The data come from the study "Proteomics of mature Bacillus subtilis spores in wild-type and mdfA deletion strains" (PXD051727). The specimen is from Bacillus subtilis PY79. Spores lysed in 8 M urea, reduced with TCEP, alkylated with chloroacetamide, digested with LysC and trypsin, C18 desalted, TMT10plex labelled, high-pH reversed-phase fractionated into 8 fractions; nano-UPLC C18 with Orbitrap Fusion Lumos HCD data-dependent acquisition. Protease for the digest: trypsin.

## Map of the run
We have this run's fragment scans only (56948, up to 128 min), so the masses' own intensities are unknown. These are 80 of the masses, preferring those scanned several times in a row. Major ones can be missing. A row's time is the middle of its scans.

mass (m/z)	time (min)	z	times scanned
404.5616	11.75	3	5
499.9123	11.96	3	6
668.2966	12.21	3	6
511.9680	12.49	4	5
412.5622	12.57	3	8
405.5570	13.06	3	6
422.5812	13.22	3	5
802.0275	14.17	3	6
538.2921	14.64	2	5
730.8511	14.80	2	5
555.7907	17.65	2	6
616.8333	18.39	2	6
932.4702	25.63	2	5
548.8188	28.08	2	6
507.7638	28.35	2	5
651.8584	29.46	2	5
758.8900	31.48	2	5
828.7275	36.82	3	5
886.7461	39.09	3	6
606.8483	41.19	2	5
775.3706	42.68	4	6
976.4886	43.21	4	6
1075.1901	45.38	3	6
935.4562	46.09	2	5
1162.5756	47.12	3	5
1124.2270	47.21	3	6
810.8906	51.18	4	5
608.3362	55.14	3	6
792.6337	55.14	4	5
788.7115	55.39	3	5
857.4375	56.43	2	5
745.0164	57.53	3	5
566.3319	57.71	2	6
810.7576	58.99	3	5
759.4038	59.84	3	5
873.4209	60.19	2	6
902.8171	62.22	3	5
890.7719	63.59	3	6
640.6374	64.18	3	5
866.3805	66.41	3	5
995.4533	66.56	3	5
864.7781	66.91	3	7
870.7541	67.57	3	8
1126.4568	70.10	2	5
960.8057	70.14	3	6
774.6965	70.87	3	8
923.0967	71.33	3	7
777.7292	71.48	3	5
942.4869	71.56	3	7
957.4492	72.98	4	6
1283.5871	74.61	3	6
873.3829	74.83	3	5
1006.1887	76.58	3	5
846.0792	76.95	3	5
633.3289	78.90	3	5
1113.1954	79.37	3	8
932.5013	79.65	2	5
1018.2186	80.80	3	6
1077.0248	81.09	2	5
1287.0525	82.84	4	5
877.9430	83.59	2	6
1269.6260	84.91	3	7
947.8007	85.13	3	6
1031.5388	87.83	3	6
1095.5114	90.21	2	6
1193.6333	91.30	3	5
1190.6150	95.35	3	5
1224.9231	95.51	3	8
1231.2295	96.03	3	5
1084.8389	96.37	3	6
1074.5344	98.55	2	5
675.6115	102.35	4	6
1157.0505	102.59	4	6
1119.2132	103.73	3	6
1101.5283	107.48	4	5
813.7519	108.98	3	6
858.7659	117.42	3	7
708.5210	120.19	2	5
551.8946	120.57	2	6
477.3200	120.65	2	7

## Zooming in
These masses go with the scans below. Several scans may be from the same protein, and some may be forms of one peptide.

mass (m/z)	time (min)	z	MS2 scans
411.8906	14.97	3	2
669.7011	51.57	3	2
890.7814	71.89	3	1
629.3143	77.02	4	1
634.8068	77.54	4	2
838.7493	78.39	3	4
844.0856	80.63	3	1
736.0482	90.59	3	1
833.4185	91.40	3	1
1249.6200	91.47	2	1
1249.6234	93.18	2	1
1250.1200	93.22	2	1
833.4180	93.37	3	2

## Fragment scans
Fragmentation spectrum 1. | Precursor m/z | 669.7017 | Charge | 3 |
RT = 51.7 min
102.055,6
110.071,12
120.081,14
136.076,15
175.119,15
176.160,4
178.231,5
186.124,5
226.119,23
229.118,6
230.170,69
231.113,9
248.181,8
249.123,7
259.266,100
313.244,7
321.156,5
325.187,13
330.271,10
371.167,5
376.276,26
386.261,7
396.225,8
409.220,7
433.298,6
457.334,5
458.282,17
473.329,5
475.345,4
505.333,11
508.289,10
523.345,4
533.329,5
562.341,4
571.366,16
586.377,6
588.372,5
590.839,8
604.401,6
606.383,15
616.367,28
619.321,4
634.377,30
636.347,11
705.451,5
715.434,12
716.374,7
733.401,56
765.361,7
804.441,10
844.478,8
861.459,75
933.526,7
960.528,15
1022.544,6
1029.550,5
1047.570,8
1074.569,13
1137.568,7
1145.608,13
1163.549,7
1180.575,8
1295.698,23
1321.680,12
Call: EFK(tmt)VEANVGAPQVAYR (high, 99%)
Annotation: a1 = 102.055; Imm-F = 120.081; Imm-Y = 136.076; y1 = 175.119; int(PQ) = 226.119; int(VE) = 229.118; tag ion = 230.170; a2 = 249.123; y2-NH3 = 321.156; int(PQV) = 325.187; int(APQV) = 396.225; y3 = 409.220; int(K(tmt)V) = 457.334; int(FK(tmt)) = 505.333; y4 = 508.289; int(K(tmt)VE) = 586.377; int(FK(tmt)V) = 604.401; a3 = 606.383; b3-H2O = 616.367; y5-NH3 = 619.321; b3 = 634.377; y5 = 636.347; b4-H2O = 715.434; y6-NH3 = 716.374; y6 = 733.401; y7 = 804.441; b5-H2O = 844.478; y8 = 861.459; b6 = 933.526; y9 = 960.528; b7-H2O = 1029.550; b7 = 1047.570; y10 = 1074.569; y11 = 1145.608

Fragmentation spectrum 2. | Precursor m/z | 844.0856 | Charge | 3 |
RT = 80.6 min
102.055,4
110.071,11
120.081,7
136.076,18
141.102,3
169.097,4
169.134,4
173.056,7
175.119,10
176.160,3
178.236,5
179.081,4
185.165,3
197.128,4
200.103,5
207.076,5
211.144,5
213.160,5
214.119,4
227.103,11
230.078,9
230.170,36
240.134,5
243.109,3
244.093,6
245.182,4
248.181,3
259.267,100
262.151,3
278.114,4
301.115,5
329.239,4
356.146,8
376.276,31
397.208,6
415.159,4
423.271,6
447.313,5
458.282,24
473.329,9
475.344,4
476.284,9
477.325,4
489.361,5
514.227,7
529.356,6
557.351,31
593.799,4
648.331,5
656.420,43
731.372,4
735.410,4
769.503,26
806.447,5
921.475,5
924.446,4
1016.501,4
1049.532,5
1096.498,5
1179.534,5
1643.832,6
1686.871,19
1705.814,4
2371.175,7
Call: (tmt)-VEVVIPEEYM(ox)GDIM(diox)GDITSR (fairly high, 90%)
Annotation: Imm-E = 102.055; Imm-Y = 136.076; y1 = 175.119; tag ion = 230.170; y2 = 262.151; b1 = 329.239; int(PEE) = 356.146; b2 = 458.282; y4 = 476.284; a3 = 529.356; b3 = 557.351; y6 = 648.331; b4 = 656.420; b5 = 769.503; y8 = 924.446; y10 = 1096.498; y11-CH4SO = 1179.534

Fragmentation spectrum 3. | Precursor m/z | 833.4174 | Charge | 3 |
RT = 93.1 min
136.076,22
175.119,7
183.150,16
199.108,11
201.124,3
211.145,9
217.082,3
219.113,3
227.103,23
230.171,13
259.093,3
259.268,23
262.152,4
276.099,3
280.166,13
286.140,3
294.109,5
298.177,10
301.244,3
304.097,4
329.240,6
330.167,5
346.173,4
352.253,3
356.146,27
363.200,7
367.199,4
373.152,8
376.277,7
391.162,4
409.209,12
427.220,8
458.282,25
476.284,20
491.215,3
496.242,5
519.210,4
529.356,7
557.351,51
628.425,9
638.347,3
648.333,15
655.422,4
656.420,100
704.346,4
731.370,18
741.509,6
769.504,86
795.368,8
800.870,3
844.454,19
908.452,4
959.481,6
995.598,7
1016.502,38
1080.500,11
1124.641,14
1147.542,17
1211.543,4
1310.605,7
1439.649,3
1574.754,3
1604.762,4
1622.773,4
Against scan 2, the neutral mass is about 32.00 Da lighter. Recurring here: that scan's b2, b3, b4, b5, y1, y2, y4 and y6.
Call: (tmt)-VEVVIPEEYMGDIM(ox)GDITSR (high, 99%)
Annotation: Imm-Y = 136.076; y1 = 175.119; int(IP-CO) = 183.150; int(PE-CO) = 199.108; int(IP) = 211.145; int(PE) = 227.103; tag ion = 230.171; int(EE) = 259.093; y2 = 262.152; int(GDI) = 286.140; a1 = 301.244; int(MGD) = 304.097; b1 = 329.240; int(DIT) = 330.167; y3-NH3 = 346.173; int(PEE) = 356.146; y3 = 363.200; b2 = 458.282; y4 = 476.284; int(PEEY) = 519.210; a3 = 529.356; b3 = 557.351; a4 = 628.425; y6 = 648.333; b4 = 656.420; y7-CH4SO = 731.370; a5 = 741.509; b5 = 769.504; y7 = 795.368; y8-CH4SO = 844.454; y8 = 908.452; y9-CH4SO = 959.481; b7 = 995.598; y10-CH4SO = 1016.502; y10 = 1080.500; b8 = 1124.641; y11-CH4SO = 1147.542; y11 = 1211.543; y12-CH4SO = 1310.605; y13-CH4SO = 1439.649

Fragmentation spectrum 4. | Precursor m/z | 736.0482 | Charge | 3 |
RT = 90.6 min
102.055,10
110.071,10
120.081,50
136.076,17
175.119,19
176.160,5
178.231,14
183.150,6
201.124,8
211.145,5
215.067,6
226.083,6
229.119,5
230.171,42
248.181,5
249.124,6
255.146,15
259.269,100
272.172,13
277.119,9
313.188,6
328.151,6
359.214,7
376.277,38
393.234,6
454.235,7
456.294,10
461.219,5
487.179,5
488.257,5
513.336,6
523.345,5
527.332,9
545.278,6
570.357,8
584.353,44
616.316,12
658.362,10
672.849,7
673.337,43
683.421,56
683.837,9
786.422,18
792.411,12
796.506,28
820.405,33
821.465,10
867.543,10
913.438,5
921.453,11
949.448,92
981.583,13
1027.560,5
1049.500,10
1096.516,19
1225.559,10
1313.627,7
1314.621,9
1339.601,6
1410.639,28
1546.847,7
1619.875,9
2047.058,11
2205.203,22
Call: (tmt)-EEGAGFEFENAIVGGVVPR (high, 99%)
Annotation: Imm-E = 102.055; Imm-F = 120.081; y1 = 175.119; tag ion = 230.171; int(FE-CO) = 249.124; y2-NH3 = 255.146; y2 = 272.172; int(FE) = 277.119; int(VGGV) = 313.188; b1 = 359.214; b2 = 488.257; y5 = 527.332; b3 = 545.278; y6 = 584.353; b4 = 616.316; b5 = 673.337; y7 = 683.421; a6 = 792.411; y8 = 796.506; b6 = 820.405; y9 = 867.543; a7 = 921.453; b7 = 949.448; y10 = 981.583; b8 = 1096.516; b9 = 1225.559; b10 = 1339.601; b11 = 1410.639

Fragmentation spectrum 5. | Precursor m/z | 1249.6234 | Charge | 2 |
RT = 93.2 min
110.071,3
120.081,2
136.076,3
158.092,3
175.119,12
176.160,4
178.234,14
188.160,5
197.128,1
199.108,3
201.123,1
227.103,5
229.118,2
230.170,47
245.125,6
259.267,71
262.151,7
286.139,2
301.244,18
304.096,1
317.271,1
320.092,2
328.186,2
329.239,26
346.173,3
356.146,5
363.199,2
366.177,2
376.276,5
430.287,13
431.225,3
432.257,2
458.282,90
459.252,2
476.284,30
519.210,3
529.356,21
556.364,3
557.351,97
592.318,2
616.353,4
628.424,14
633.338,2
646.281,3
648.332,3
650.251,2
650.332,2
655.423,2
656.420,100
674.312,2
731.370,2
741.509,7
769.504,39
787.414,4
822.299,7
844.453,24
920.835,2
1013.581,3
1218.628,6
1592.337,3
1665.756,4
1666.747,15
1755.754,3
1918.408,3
The same neutral mass as scan 3, in a different charge state and at about the same time. A modification may sit on another residue here, which would move the fragments between the two sites. Recurring here: that scan's b3, b4, b5, y1, y2, y3, y4 and y6.
Call: (tmt)-VEVVIPEEYM(ox)GDIMGDITSR (medium, 65%); alternatively (tmt)-VEVVIPEEYMGDIM(ox)GDITSR (very low, 35%)
The peaks do not settle the modification site.
Annotation for the leading candidate: Imm-Y = 136.076; y1-NH3 = 158.092; y1 = 175.119; int(PE-CO) = 199.108; int(EV-CO) = 201.123; int(PE) = 227.103; int(EV) = 229.118; tag ion = 230.170; y2-NH3 = 245.125; y2 = 262.151; int(GDI) = 286.139; a1 = 301.244; int(MGD) = 304.096; int(M(ox)GD) = 320.092; int(EVV) = 328.186; b1 = 329.239; y3-NH3 = 346.173; int(PEE) = 356.146; y3 = 363.199; a2 = 430.287; b2 = 458.282; y4-NH3 = 459.252; y4 = 476.284; int(PEEY) = 519.210; a3 = 529.356; b3 = 557.351; a4 = 628.424; y6 = 648.332; b4 = 656.420; a5 = 741.509; b5 = 769.504

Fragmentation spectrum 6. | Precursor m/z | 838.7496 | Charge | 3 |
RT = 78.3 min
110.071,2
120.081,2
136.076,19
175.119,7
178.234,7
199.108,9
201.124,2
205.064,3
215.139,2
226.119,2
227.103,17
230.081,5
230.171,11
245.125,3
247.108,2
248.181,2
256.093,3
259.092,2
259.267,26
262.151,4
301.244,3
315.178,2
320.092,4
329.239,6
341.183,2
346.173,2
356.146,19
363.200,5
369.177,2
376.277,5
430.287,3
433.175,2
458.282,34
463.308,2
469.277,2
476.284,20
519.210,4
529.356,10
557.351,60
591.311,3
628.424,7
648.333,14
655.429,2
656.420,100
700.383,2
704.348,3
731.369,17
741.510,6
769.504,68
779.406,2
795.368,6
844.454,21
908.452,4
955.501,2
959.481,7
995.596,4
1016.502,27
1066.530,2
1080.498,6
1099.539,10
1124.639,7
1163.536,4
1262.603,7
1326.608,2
Compared with scan 3, this peptide measures about 16.00 Da heavier. Shared peaks include that scan's y1, y2, y3, y4, y6, y7, y8 and y10.
Call: (tmt)-VEVVIPEEYM(ox)GDIM(ox)GDITSR (high, 99%)
Annotation: Imm-Y = 136.076; y1 = 175.119; int(PE-CO) = 199.108; int(M(ox)G) = 205.064; int(IT) = 215.139; int(PE) = 227.103; tag ion = 230.171; y2-NH3 = 245.125; int(EE) = 259.092; y2 = 262.151; a1 = 301.244; int(M(ox)GD) = 320.092; b1 = 329.239; y3-NH3 = 346.173; int(PEE) = 356.146; y3 = 363.200; a2 = 430.287; int(M(ox)GDI) = 433.175; b2 = 458.282; y4 = 476.284; int(PEEY) = 519.210; a3 = 529.356; b3 = 557.351; y5 = 591.311; a4 = 628.424; y6 = 648.333; b4 = 656.420; y7-CH4SO = 731.369; a5 = 741.510; b5 = 769.504; y7 = 795.368; y8-CH4SO = 844.454; y8 = 908.452; y9-CH4SO = 959.481; b7 = 995.596; y10-CH4SO = 1016.502; y10 = 1080.498; b8 = 1124.639; y11-CH4SO = 1163.536; y12-CH4SO = 1326.608

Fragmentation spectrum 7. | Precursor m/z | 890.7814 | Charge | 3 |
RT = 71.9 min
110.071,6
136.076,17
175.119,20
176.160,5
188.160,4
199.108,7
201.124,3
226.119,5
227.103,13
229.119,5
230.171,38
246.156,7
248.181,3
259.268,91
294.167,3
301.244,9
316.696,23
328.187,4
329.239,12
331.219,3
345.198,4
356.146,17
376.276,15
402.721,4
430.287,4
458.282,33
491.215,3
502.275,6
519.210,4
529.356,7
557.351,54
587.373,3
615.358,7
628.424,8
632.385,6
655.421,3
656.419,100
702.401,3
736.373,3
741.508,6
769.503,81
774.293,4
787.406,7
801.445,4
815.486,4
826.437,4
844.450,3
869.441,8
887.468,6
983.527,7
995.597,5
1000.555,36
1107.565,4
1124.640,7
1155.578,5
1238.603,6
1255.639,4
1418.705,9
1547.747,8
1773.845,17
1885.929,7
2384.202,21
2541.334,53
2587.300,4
Compared with scan 6, this peptide measures about 156.10 Da heavier. The peaks in common include scan 6's b1, b2, b3, b4, b5, b7, b8 and y1. Shifted by that mass: scan 6's y4 to 632.385 (y5 here).
Call: (tmt)-VEVVIPEEYM(ox)GDIM(ox)GDITSRR (high, 99%)
Annotation: Imm-Y = 136.076; y1 = 175.119; int(PE-CO) = 199.108; int(EV-CO) = 201.124; int(PE) = 227.103; int(EV) = 229.119; tag ion = 230.171; a1 = 301.244; y5^2 = 316.696; int(EVV) = 328.187; b1 = 329.239; y2 = 331.219; int(PEE) = 356.146; y7^2 = 402.721; a2 = 430.287; b2 = 458.282; y4-NH3 = 502.275; int(PEEY) = 519.210; a3 = 529.356; b3 = 557.351; y5-NH3 = 615.358; a4 = 628.424; y5 = 632.385; b4 = 656.419; a5 = 741.508; b5 = 769.503; y7-NH3 = 787.406; y8-CH4SO = 887.468; b7 = 995.597; y9-CH4SO = 1000.555; b8 = 1124.640

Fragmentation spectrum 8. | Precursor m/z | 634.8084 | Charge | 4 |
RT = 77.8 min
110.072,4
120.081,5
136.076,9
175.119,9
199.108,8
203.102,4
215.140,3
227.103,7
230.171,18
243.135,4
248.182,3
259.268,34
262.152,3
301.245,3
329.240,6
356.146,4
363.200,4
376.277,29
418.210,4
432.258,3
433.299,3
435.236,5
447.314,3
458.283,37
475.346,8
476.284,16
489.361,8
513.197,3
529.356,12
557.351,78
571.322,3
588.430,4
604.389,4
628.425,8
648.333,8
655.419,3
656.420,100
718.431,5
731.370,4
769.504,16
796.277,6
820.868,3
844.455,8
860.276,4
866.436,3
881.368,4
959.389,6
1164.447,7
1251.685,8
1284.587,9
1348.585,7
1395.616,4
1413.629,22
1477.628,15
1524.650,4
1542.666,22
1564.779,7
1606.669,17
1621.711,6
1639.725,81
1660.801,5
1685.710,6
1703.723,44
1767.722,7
Compared with scan 6, this peptide measures about 21.98 Da heavier. Shared peaks include scan 6's b3, b4, b5, y1, y2, y3, y4 and y6.
Call: (tmt)-VEVVIPEEYMGDIM(ox)GDITSR with a potassium ion in place of a proton (+37.956 Da) (unlocalised) (medium, 70%); alternatively (tmt)-VEVVIPEEYM(ox)GDIMGDITSR with a potassium ion in place of a proton (+37.956 Da) (unlocalised) (very low, 20%)
The peaks do not settle the modification site.
Annotation for the leading candidate: Imm-Y = 136.076; y1 = 175.119; tag ion = 230.171; y2 = 262.152; a1 = 301.245; b1 = 329.240; int(PEE) = 356.146; y3 = 363.200; b2 = 458.283; y4 = 476.284; a3 = 529.356; b3 = 557.351; a4 = 628.425; y6 = 648.333; b4 = 656.420; y7-CH4SO = 731.370; b5 = 769.504; y8-CH4SO = 844.455

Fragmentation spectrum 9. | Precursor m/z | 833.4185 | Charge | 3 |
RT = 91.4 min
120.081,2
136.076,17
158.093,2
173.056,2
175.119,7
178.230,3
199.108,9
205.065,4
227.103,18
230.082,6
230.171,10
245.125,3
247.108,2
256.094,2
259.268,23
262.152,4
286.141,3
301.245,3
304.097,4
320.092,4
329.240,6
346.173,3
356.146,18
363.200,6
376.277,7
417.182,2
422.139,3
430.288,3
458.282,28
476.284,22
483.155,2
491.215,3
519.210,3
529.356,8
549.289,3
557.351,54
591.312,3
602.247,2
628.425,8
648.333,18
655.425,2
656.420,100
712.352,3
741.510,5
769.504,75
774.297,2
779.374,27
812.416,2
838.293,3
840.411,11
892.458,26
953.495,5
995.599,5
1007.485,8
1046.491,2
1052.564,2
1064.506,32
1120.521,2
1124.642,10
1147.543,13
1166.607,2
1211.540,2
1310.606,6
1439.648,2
The same precursor as scan 3, but 2 min earlier. A modification may sit on another residue here, which would move the fragments between the two sites. Shared peaks include that scan's b7, b8, y1, y2, y3, y4, y6 and y11.
Call: (tmt)-VEVVIPEEYM(ox)GDIMGDITSR (high, 99%)
Annotation: Imm-Y = 136.076; y1-NH3 = 158.093; int(GD) = 173.056; y1 = 175.119; int(PE-CO) = 199.108; int(M(ox)G) = 205.065; int(PE) = 227.103; tag ion = 230.171; y2-NH3 = 245.125; y2 = 262.152; int(GDI) = 286.141; a1 = 301.245; int(MGD) = 304.097; int(M(ox)GD) = 320.092; b1 = 329.240; y3-NH3 = 346.173; int(PEE) = 356.146; y3 = 363.200; int(GDIM) = 417.182; a2 = 430.288; b2 = 458.282; y4 = 476.284; int(YM(ox)GD) = 483.155; int(PEEY) = 519.210; a3 = 529.356; b3 = 557.351; y5 = 591.312; a4 = 628.425; y6 = 648.333; b4 = 656.420; a5 = 741.510; b5 = 769.504; y7 = 779.374; y8 = 892.458; b7 = 995.599; y9 = 1007.485; y10-H2O = 1046.491; y10 = 1064.506; b8 = 1124.642; y11-CH4SO = 1147.543; y11 = 1211.540; y12-CH4SO = 1310.606; y13-CH4SO = 1439.648

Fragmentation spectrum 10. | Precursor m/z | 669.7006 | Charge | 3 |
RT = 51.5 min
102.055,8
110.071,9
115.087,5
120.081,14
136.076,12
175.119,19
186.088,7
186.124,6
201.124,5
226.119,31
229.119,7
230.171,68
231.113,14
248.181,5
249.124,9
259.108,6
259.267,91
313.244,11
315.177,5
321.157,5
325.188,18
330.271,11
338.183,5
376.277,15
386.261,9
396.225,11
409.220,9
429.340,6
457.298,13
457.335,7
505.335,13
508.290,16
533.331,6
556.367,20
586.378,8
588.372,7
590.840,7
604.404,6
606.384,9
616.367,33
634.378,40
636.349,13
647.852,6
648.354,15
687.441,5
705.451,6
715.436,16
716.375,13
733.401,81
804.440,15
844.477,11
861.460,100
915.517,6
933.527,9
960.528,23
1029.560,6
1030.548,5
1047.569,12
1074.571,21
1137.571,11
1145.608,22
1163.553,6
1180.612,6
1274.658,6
The same precursor as scan 1 and at about the same time. The peaks in common include scan 1's y4, y5, y6, y7, y8, y9, y10 and y11.
Call: EFK(tmt)VEANVGAPQVAYR (high, 99%)
Annotation: a1 = 102.055; Imm-F = 120.081; Imm-Y = 136.076; y1 = 175.119; int(AN) = 186.088; int(VE-CO) = 201.124; int(PQ) = 226.119; int(VE) = 229.119; tag ion = 230.171; a2 = 249.124; b2-H2O = 259.108; y2-NH3 = 321.157; int(PQV) = 325.188; y2 = 338.183; int(APQV) = 396.225; y3 = 409.220; int(K(tmt)V-CO) = 429.340; int(K(tmt)V) = 457.335; int(FK(tmt)) = 505.335; y4 = 508.290; int(K(tmt)VE) = 586.378; int(FK(tmt)V) = 604.404; a3 = 606.384; b3-H2O = 616.367; b3 = 634.378; y5 = 636.349; b4-H2O = 715.436; y6-NH3 = 716.375; y6 = 733.401; y7 = 804.440; b5-H2O = 844.477; y8 = 861.460; b6-H2O = 915.517; b6 = 933.527; y9 = 960.528; b7-H2O = 1029.560; b7-NH3 = 1030.548; b7 = 1047.569; y10 = 1074.571; y11 = 1145.608; y12 = 1274.658

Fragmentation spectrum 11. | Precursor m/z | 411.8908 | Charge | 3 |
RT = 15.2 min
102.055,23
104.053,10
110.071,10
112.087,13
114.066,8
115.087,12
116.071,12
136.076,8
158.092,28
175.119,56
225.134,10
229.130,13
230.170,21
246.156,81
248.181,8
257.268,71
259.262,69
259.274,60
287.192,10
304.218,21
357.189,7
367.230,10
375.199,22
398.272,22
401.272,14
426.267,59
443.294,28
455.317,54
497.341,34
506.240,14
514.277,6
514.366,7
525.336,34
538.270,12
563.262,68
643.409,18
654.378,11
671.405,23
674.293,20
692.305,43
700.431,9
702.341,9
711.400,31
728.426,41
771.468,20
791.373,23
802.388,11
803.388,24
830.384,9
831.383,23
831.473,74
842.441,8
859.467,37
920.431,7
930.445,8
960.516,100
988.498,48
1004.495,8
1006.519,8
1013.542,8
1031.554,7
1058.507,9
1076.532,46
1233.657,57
Call: (tmt)-GRVEGMEAR (high, 99%)
Annotation: Imm-E = 102.055; Imm-M = 104.053; Imm-R-NH3 = 112.087; y1-NH3 = 158.092; y1 = 175.119; y2-NH3 = 229.130; tag ion = 230.170; y2 = 246.156; b1 = 287.192; y3-H2O = 357.189; y3 = 375.199; b2-NH3 = 426.267; b2 = 443.294; y4 = 506.240; a3 = 514.366; b3-NH3 = 525.336; y5 = 563.262; a4 = 643.409; b4-NH3 = 654.378; b4 = 671.405; y6-H2O = 674.293; y6 = 692.305; a5 = 700.431; b5-NH3 = 711.400; b5 = 728.426; y7 = 791.373; a6 = 831.473; b6-NH3 = 842.441; b6 = 859.467; y8-NH3 = 930.445; precursor = 1233.657

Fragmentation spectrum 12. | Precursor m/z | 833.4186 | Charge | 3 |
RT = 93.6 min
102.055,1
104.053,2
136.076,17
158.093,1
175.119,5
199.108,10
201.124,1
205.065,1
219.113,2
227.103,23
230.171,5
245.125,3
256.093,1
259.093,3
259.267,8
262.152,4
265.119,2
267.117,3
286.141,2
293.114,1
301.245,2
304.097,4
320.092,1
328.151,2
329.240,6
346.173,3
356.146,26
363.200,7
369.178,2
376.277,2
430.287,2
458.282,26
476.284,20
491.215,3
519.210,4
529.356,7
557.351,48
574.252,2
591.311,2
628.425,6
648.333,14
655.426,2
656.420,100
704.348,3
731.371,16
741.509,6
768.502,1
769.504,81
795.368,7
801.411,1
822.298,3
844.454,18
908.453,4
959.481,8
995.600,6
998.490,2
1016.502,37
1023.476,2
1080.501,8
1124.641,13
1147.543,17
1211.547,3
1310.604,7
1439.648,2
The same precursor as scan 9, but 2 min later. A modification may sit on another residue here, which would move the fragments between the two sites. The peaks in common include scan 9's b8, y1, y2, y3, y4, y5, y6 and y11.
Call: (tmt)-VEVVIPEEYMGDIM(ox)GDITSR (high, 99%)
Annotation: Imm-E = 102.055; Imm-M = 104.053; Imm-Y = 136.076; y1-NH3 = 158.093; y1 = 175.119; int(PE-CO) = 199.108; int(M(ox)G) = 205.065; int(PE) = 227.103; tag ion = 230.171; y2-NH3 = 245.125; int(EE) = 259.093; y2 = 262.152; int(EY-CO) = 265.119; int(GDI) = 286.141; int(EY) = 293.114; a1 = 301.245; int(MGD) = 304.097; int(M(ox)GD) = 320.092; b1 = 329.240; y3-NH3 = 346.173; int(PEE) = 356.146; y3 = 363.200; a2 = 430.287; b2 = 458.282; y4 = 476.284; int(PEEY) = 519.210; a3 = 529.356; b3 = 557.351; y5 = 591.311; a4 = 628.425; y6 = 648.333; b4 = 656.420; y7-CH4SO = 731.371; a5 = 741.509; b5 = 769.504; y7 = 795.368; y8-CH4SO = 844.454; y8 = 908.453; y9-CH4SO = 959.481; b7 = 995.600; y10-CH4SO = 1016.502; y9 = 1023.476; y10 = 1080.501; b8 = 1124.641; y11-CH4SO = 1147.543; y11 = 1211.547; y12-CH4SO = 1310.604; y13-CH4SO = 1439.648

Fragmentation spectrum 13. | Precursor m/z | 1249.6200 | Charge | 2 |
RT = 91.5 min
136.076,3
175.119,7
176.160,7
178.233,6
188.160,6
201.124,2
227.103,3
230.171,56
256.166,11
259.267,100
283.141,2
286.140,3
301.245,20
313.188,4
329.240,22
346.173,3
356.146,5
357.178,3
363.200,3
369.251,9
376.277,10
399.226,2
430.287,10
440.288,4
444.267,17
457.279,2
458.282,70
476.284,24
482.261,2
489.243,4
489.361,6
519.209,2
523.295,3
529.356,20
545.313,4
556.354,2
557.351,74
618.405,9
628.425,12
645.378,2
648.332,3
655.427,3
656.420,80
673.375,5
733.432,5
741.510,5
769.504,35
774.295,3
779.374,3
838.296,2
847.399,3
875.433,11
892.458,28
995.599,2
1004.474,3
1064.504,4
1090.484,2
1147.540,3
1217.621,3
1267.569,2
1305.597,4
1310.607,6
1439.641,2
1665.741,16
The same neutral mass as scan 3, in a different charge state, but 2 min earlier. A modification may sit on another residue here, which would move the fragments between the two sites. Shared peaks include that scan's b3, b4, b5, b7, y1, y3, y4 and y6.
Call: (tmt)-VEVVIPEEYM(ox)GDIMGDITSR (high, 99%)
Annotation: Imm-Y = 136.076; y1 = 175.119; int(PE) = 227.103; tag ion = 230.171; int(GDI) = 286.140; a1 = 301.245; b1 = 329.240; y3-NH3 = 346.173; int(PEE) = 356.146; y3 = 363.200; a2 = 430.287; b2 = 458.282; y4 = 476.284; int(PEEY) = 519.209; a3 = 529.356; b3 = 557.351; a4 = 628.425; y6 = 648.332; b4 = 656.420; a5 = 741.510; b5 = 769.504; y7 = 779.374; y8-NH3 = 875.433; y8 = 892.458; b7 = 995.599; y10 = 1064.504; y11-CH4SO = 1147.540; precursor-CH4SO^2 = 1217.621; y12-CH4SO = 1310.607; y13-CH4SO = 1439.641; y15-CH4SO = 1665.741

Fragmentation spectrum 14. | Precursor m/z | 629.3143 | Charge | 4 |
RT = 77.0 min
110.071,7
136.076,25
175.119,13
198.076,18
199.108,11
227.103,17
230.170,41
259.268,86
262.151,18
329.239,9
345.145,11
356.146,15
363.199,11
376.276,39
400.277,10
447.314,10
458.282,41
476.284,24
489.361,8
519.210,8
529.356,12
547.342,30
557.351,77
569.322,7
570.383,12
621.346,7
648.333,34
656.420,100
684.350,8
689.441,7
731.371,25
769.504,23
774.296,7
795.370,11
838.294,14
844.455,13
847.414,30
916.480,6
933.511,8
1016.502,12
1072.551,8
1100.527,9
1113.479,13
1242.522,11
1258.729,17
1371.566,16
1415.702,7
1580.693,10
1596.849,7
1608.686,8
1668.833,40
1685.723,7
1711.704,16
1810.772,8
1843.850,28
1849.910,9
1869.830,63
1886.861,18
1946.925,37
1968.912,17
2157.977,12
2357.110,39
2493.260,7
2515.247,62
Same neutral mass as scan 6, at another charge. Recurring here: scan 6's b4, b5, y1, y2, y3, y4, y6 and y7.
Call: (tmt)-VEVVIPEEYM(ox)GDIM(ox)GDITSR (high, 99%)
Annotation: Imm-Y = 136.076; y1 = 175.119; tag ion = 230.170; y2 = 262.151; b1 = 329.239; int(PEE) = 356.146; y3 = 363.199; b2 = 458.282; y4 = 476.284; int(PEEY) = 519.210; a3 = 529.356; b3 = 557.351; y6 = 648.333; b4 = 656.420; y7-CH4SO = 731.371; b5 = 769.504; y7 = 795.370; y8-CH4SO = 844.455; y10-CH4SO = 1016.502

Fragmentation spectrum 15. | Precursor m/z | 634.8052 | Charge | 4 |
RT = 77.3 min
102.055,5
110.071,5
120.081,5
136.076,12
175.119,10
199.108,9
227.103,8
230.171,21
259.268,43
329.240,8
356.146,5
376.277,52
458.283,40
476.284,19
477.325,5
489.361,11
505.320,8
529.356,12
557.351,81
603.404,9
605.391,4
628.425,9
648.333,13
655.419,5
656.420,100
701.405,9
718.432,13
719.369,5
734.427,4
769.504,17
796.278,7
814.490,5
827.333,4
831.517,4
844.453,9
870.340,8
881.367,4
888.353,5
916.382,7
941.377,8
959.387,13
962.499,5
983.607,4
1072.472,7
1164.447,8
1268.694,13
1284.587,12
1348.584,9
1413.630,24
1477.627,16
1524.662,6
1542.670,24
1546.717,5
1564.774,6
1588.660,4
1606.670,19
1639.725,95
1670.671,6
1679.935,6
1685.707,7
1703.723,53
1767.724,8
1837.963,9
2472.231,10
Call: (tmt)-VEVVIPEEYMGDIM(ox)GDITSR with a potassium ion in place of a proton (+37.956 Da); the site is not settled (very low, 30%); alternatively (tmt)-VEVVIPEEYM(ox)GDIMGDITSR + a potassium ion in place of a proton (+37.956 Da) (site open) (very low, 10%)
The peaks do not settle the modification site.
Annotation for the leading candidate: Imm-E = 102.055; Imm-Y = 136.076; y1 = 175.119; tag ion = 230.171; b1 = 329.240; b2 = 458.283; y4 = 476.284; a3 = 529.356; b3 = 557.351; a4 = 628.425; y6 = 648.333; b4 = 656.420; b5 = 769.504; y8-CH4SO = 844.453

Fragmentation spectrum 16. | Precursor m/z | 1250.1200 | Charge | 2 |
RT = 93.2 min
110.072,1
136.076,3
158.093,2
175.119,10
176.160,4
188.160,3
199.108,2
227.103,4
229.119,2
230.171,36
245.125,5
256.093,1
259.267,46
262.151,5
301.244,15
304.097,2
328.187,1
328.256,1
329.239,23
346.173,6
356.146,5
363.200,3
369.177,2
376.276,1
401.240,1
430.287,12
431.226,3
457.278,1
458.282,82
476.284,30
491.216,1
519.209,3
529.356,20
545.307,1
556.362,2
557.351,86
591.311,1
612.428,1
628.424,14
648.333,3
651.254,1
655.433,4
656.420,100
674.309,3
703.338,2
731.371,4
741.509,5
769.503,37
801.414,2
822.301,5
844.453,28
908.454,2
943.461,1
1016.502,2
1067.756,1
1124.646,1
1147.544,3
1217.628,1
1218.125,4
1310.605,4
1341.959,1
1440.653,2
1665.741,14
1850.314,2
Call: (tmt)-VEVVIPEEYMGDIM(ox)GDITSR selected as M+1 (fairly high, 90%); alternatively (tmt)-VEVVIPEEYM(ox)GDIMGDITSR selected as M+1 (very low, 5%)
The peaks do not settle the modification site.
Annotation for the leading candidate: Imm-Y = 136.076; y1-NH3 = 158.093; y1 = 175.119; int(PE-CO) = 199.108; int(PE) = 227.103; int(EV) = 229.119; tag ion = 230.171; y2-NH3 = 245.125; y2 = 262.151; a1 = 301.244; int(MGD) = 304.097; int(EVV) = 328.187; b1 = 329.239; y3-NH3 = 346.173; int(PEE) = 356.146; y3 = 363.200; a2 = 430.287; b2 = 458.282; y4 = 476.284; int(PEEY) = 519.209; a3 = 529.356; b3 = 557.351; y5 = 591.311; a4 = 628.424; y6 = 648.333; b4 = 656.420; y7-CH4SO = 731.371; a5 = 741.509; b5 = 769.503; y8-CH4SO = 844.453; y8 = 908.454; y10-CH4SO = 1016.502; b8 = 1124.646; y11-CH4SO = 1147.544; precursor-CH4SO^2 = 1217.628; precursor-CH4SO^2 M+1 = 1218.125; y12-CH4SO = 1310.605; y15-CH4SO = 1665.741

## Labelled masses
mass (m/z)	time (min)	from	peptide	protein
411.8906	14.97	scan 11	(tmt)-GRVEGMEAR	fusA
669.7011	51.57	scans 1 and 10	EFK(tmt)VEANVGAPQVAYR	fusA
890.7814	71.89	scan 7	(tmt)-VEVVIPEEYM(ox)GDIM(ox)GDITSRR	fusA
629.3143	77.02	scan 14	(tmt)-VEVVIPEEYM(ox)GDIM(ox)GDITSR	fusA
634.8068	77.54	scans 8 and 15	(tmt)-VEVVIPEEYMGDIM(ox)GDITSR and a potassium ion in place of a proton (+37.956 Da), position not fixed by the fragments (site uncertain)	fusA
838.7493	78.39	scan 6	(tmt)-VEVVIPEEYM(ox)GDIM(ox)GDITSR	fusA
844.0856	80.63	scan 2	(tmt)-VEVVIPEEYM(ox)GDIM(diox)GDITSR	fusA
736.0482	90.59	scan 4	(tmt)-EEGAGFEFENAIVGGVVPR	fusA
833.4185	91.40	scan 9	(tmt)-VEVVIPEEYM(ox)GDIMGDITSR	fusA
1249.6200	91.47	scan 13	(tmt)-VEVVIPEEYM(ox)GDIMGDITSR	fusA
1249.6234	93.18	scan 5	(tmt)-VEVVIPEEYM(ox)GDIMGDITSR (site uncertain)	fusA
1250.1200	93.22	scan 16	(tmt)-VEVVIPEEYMGDIM(ox)GDITSR selected as M+1 (site uncertain)	fusA
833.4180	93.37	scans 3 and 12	(tmt)-VEVVIPEEYMGDIM(ox)GDITSR	fusA

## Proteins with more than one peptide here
- Scans 1, 2, 3, 4, 5, 6, 7, 8, 9, 10, 11, 12, 13, 14 and 16: 5 peptides of Elongation factor G (fusA, P80868). These scans cover residues 467-482, 516-534 and 606-635 of its 692 residues. Scan 15 may belong here too.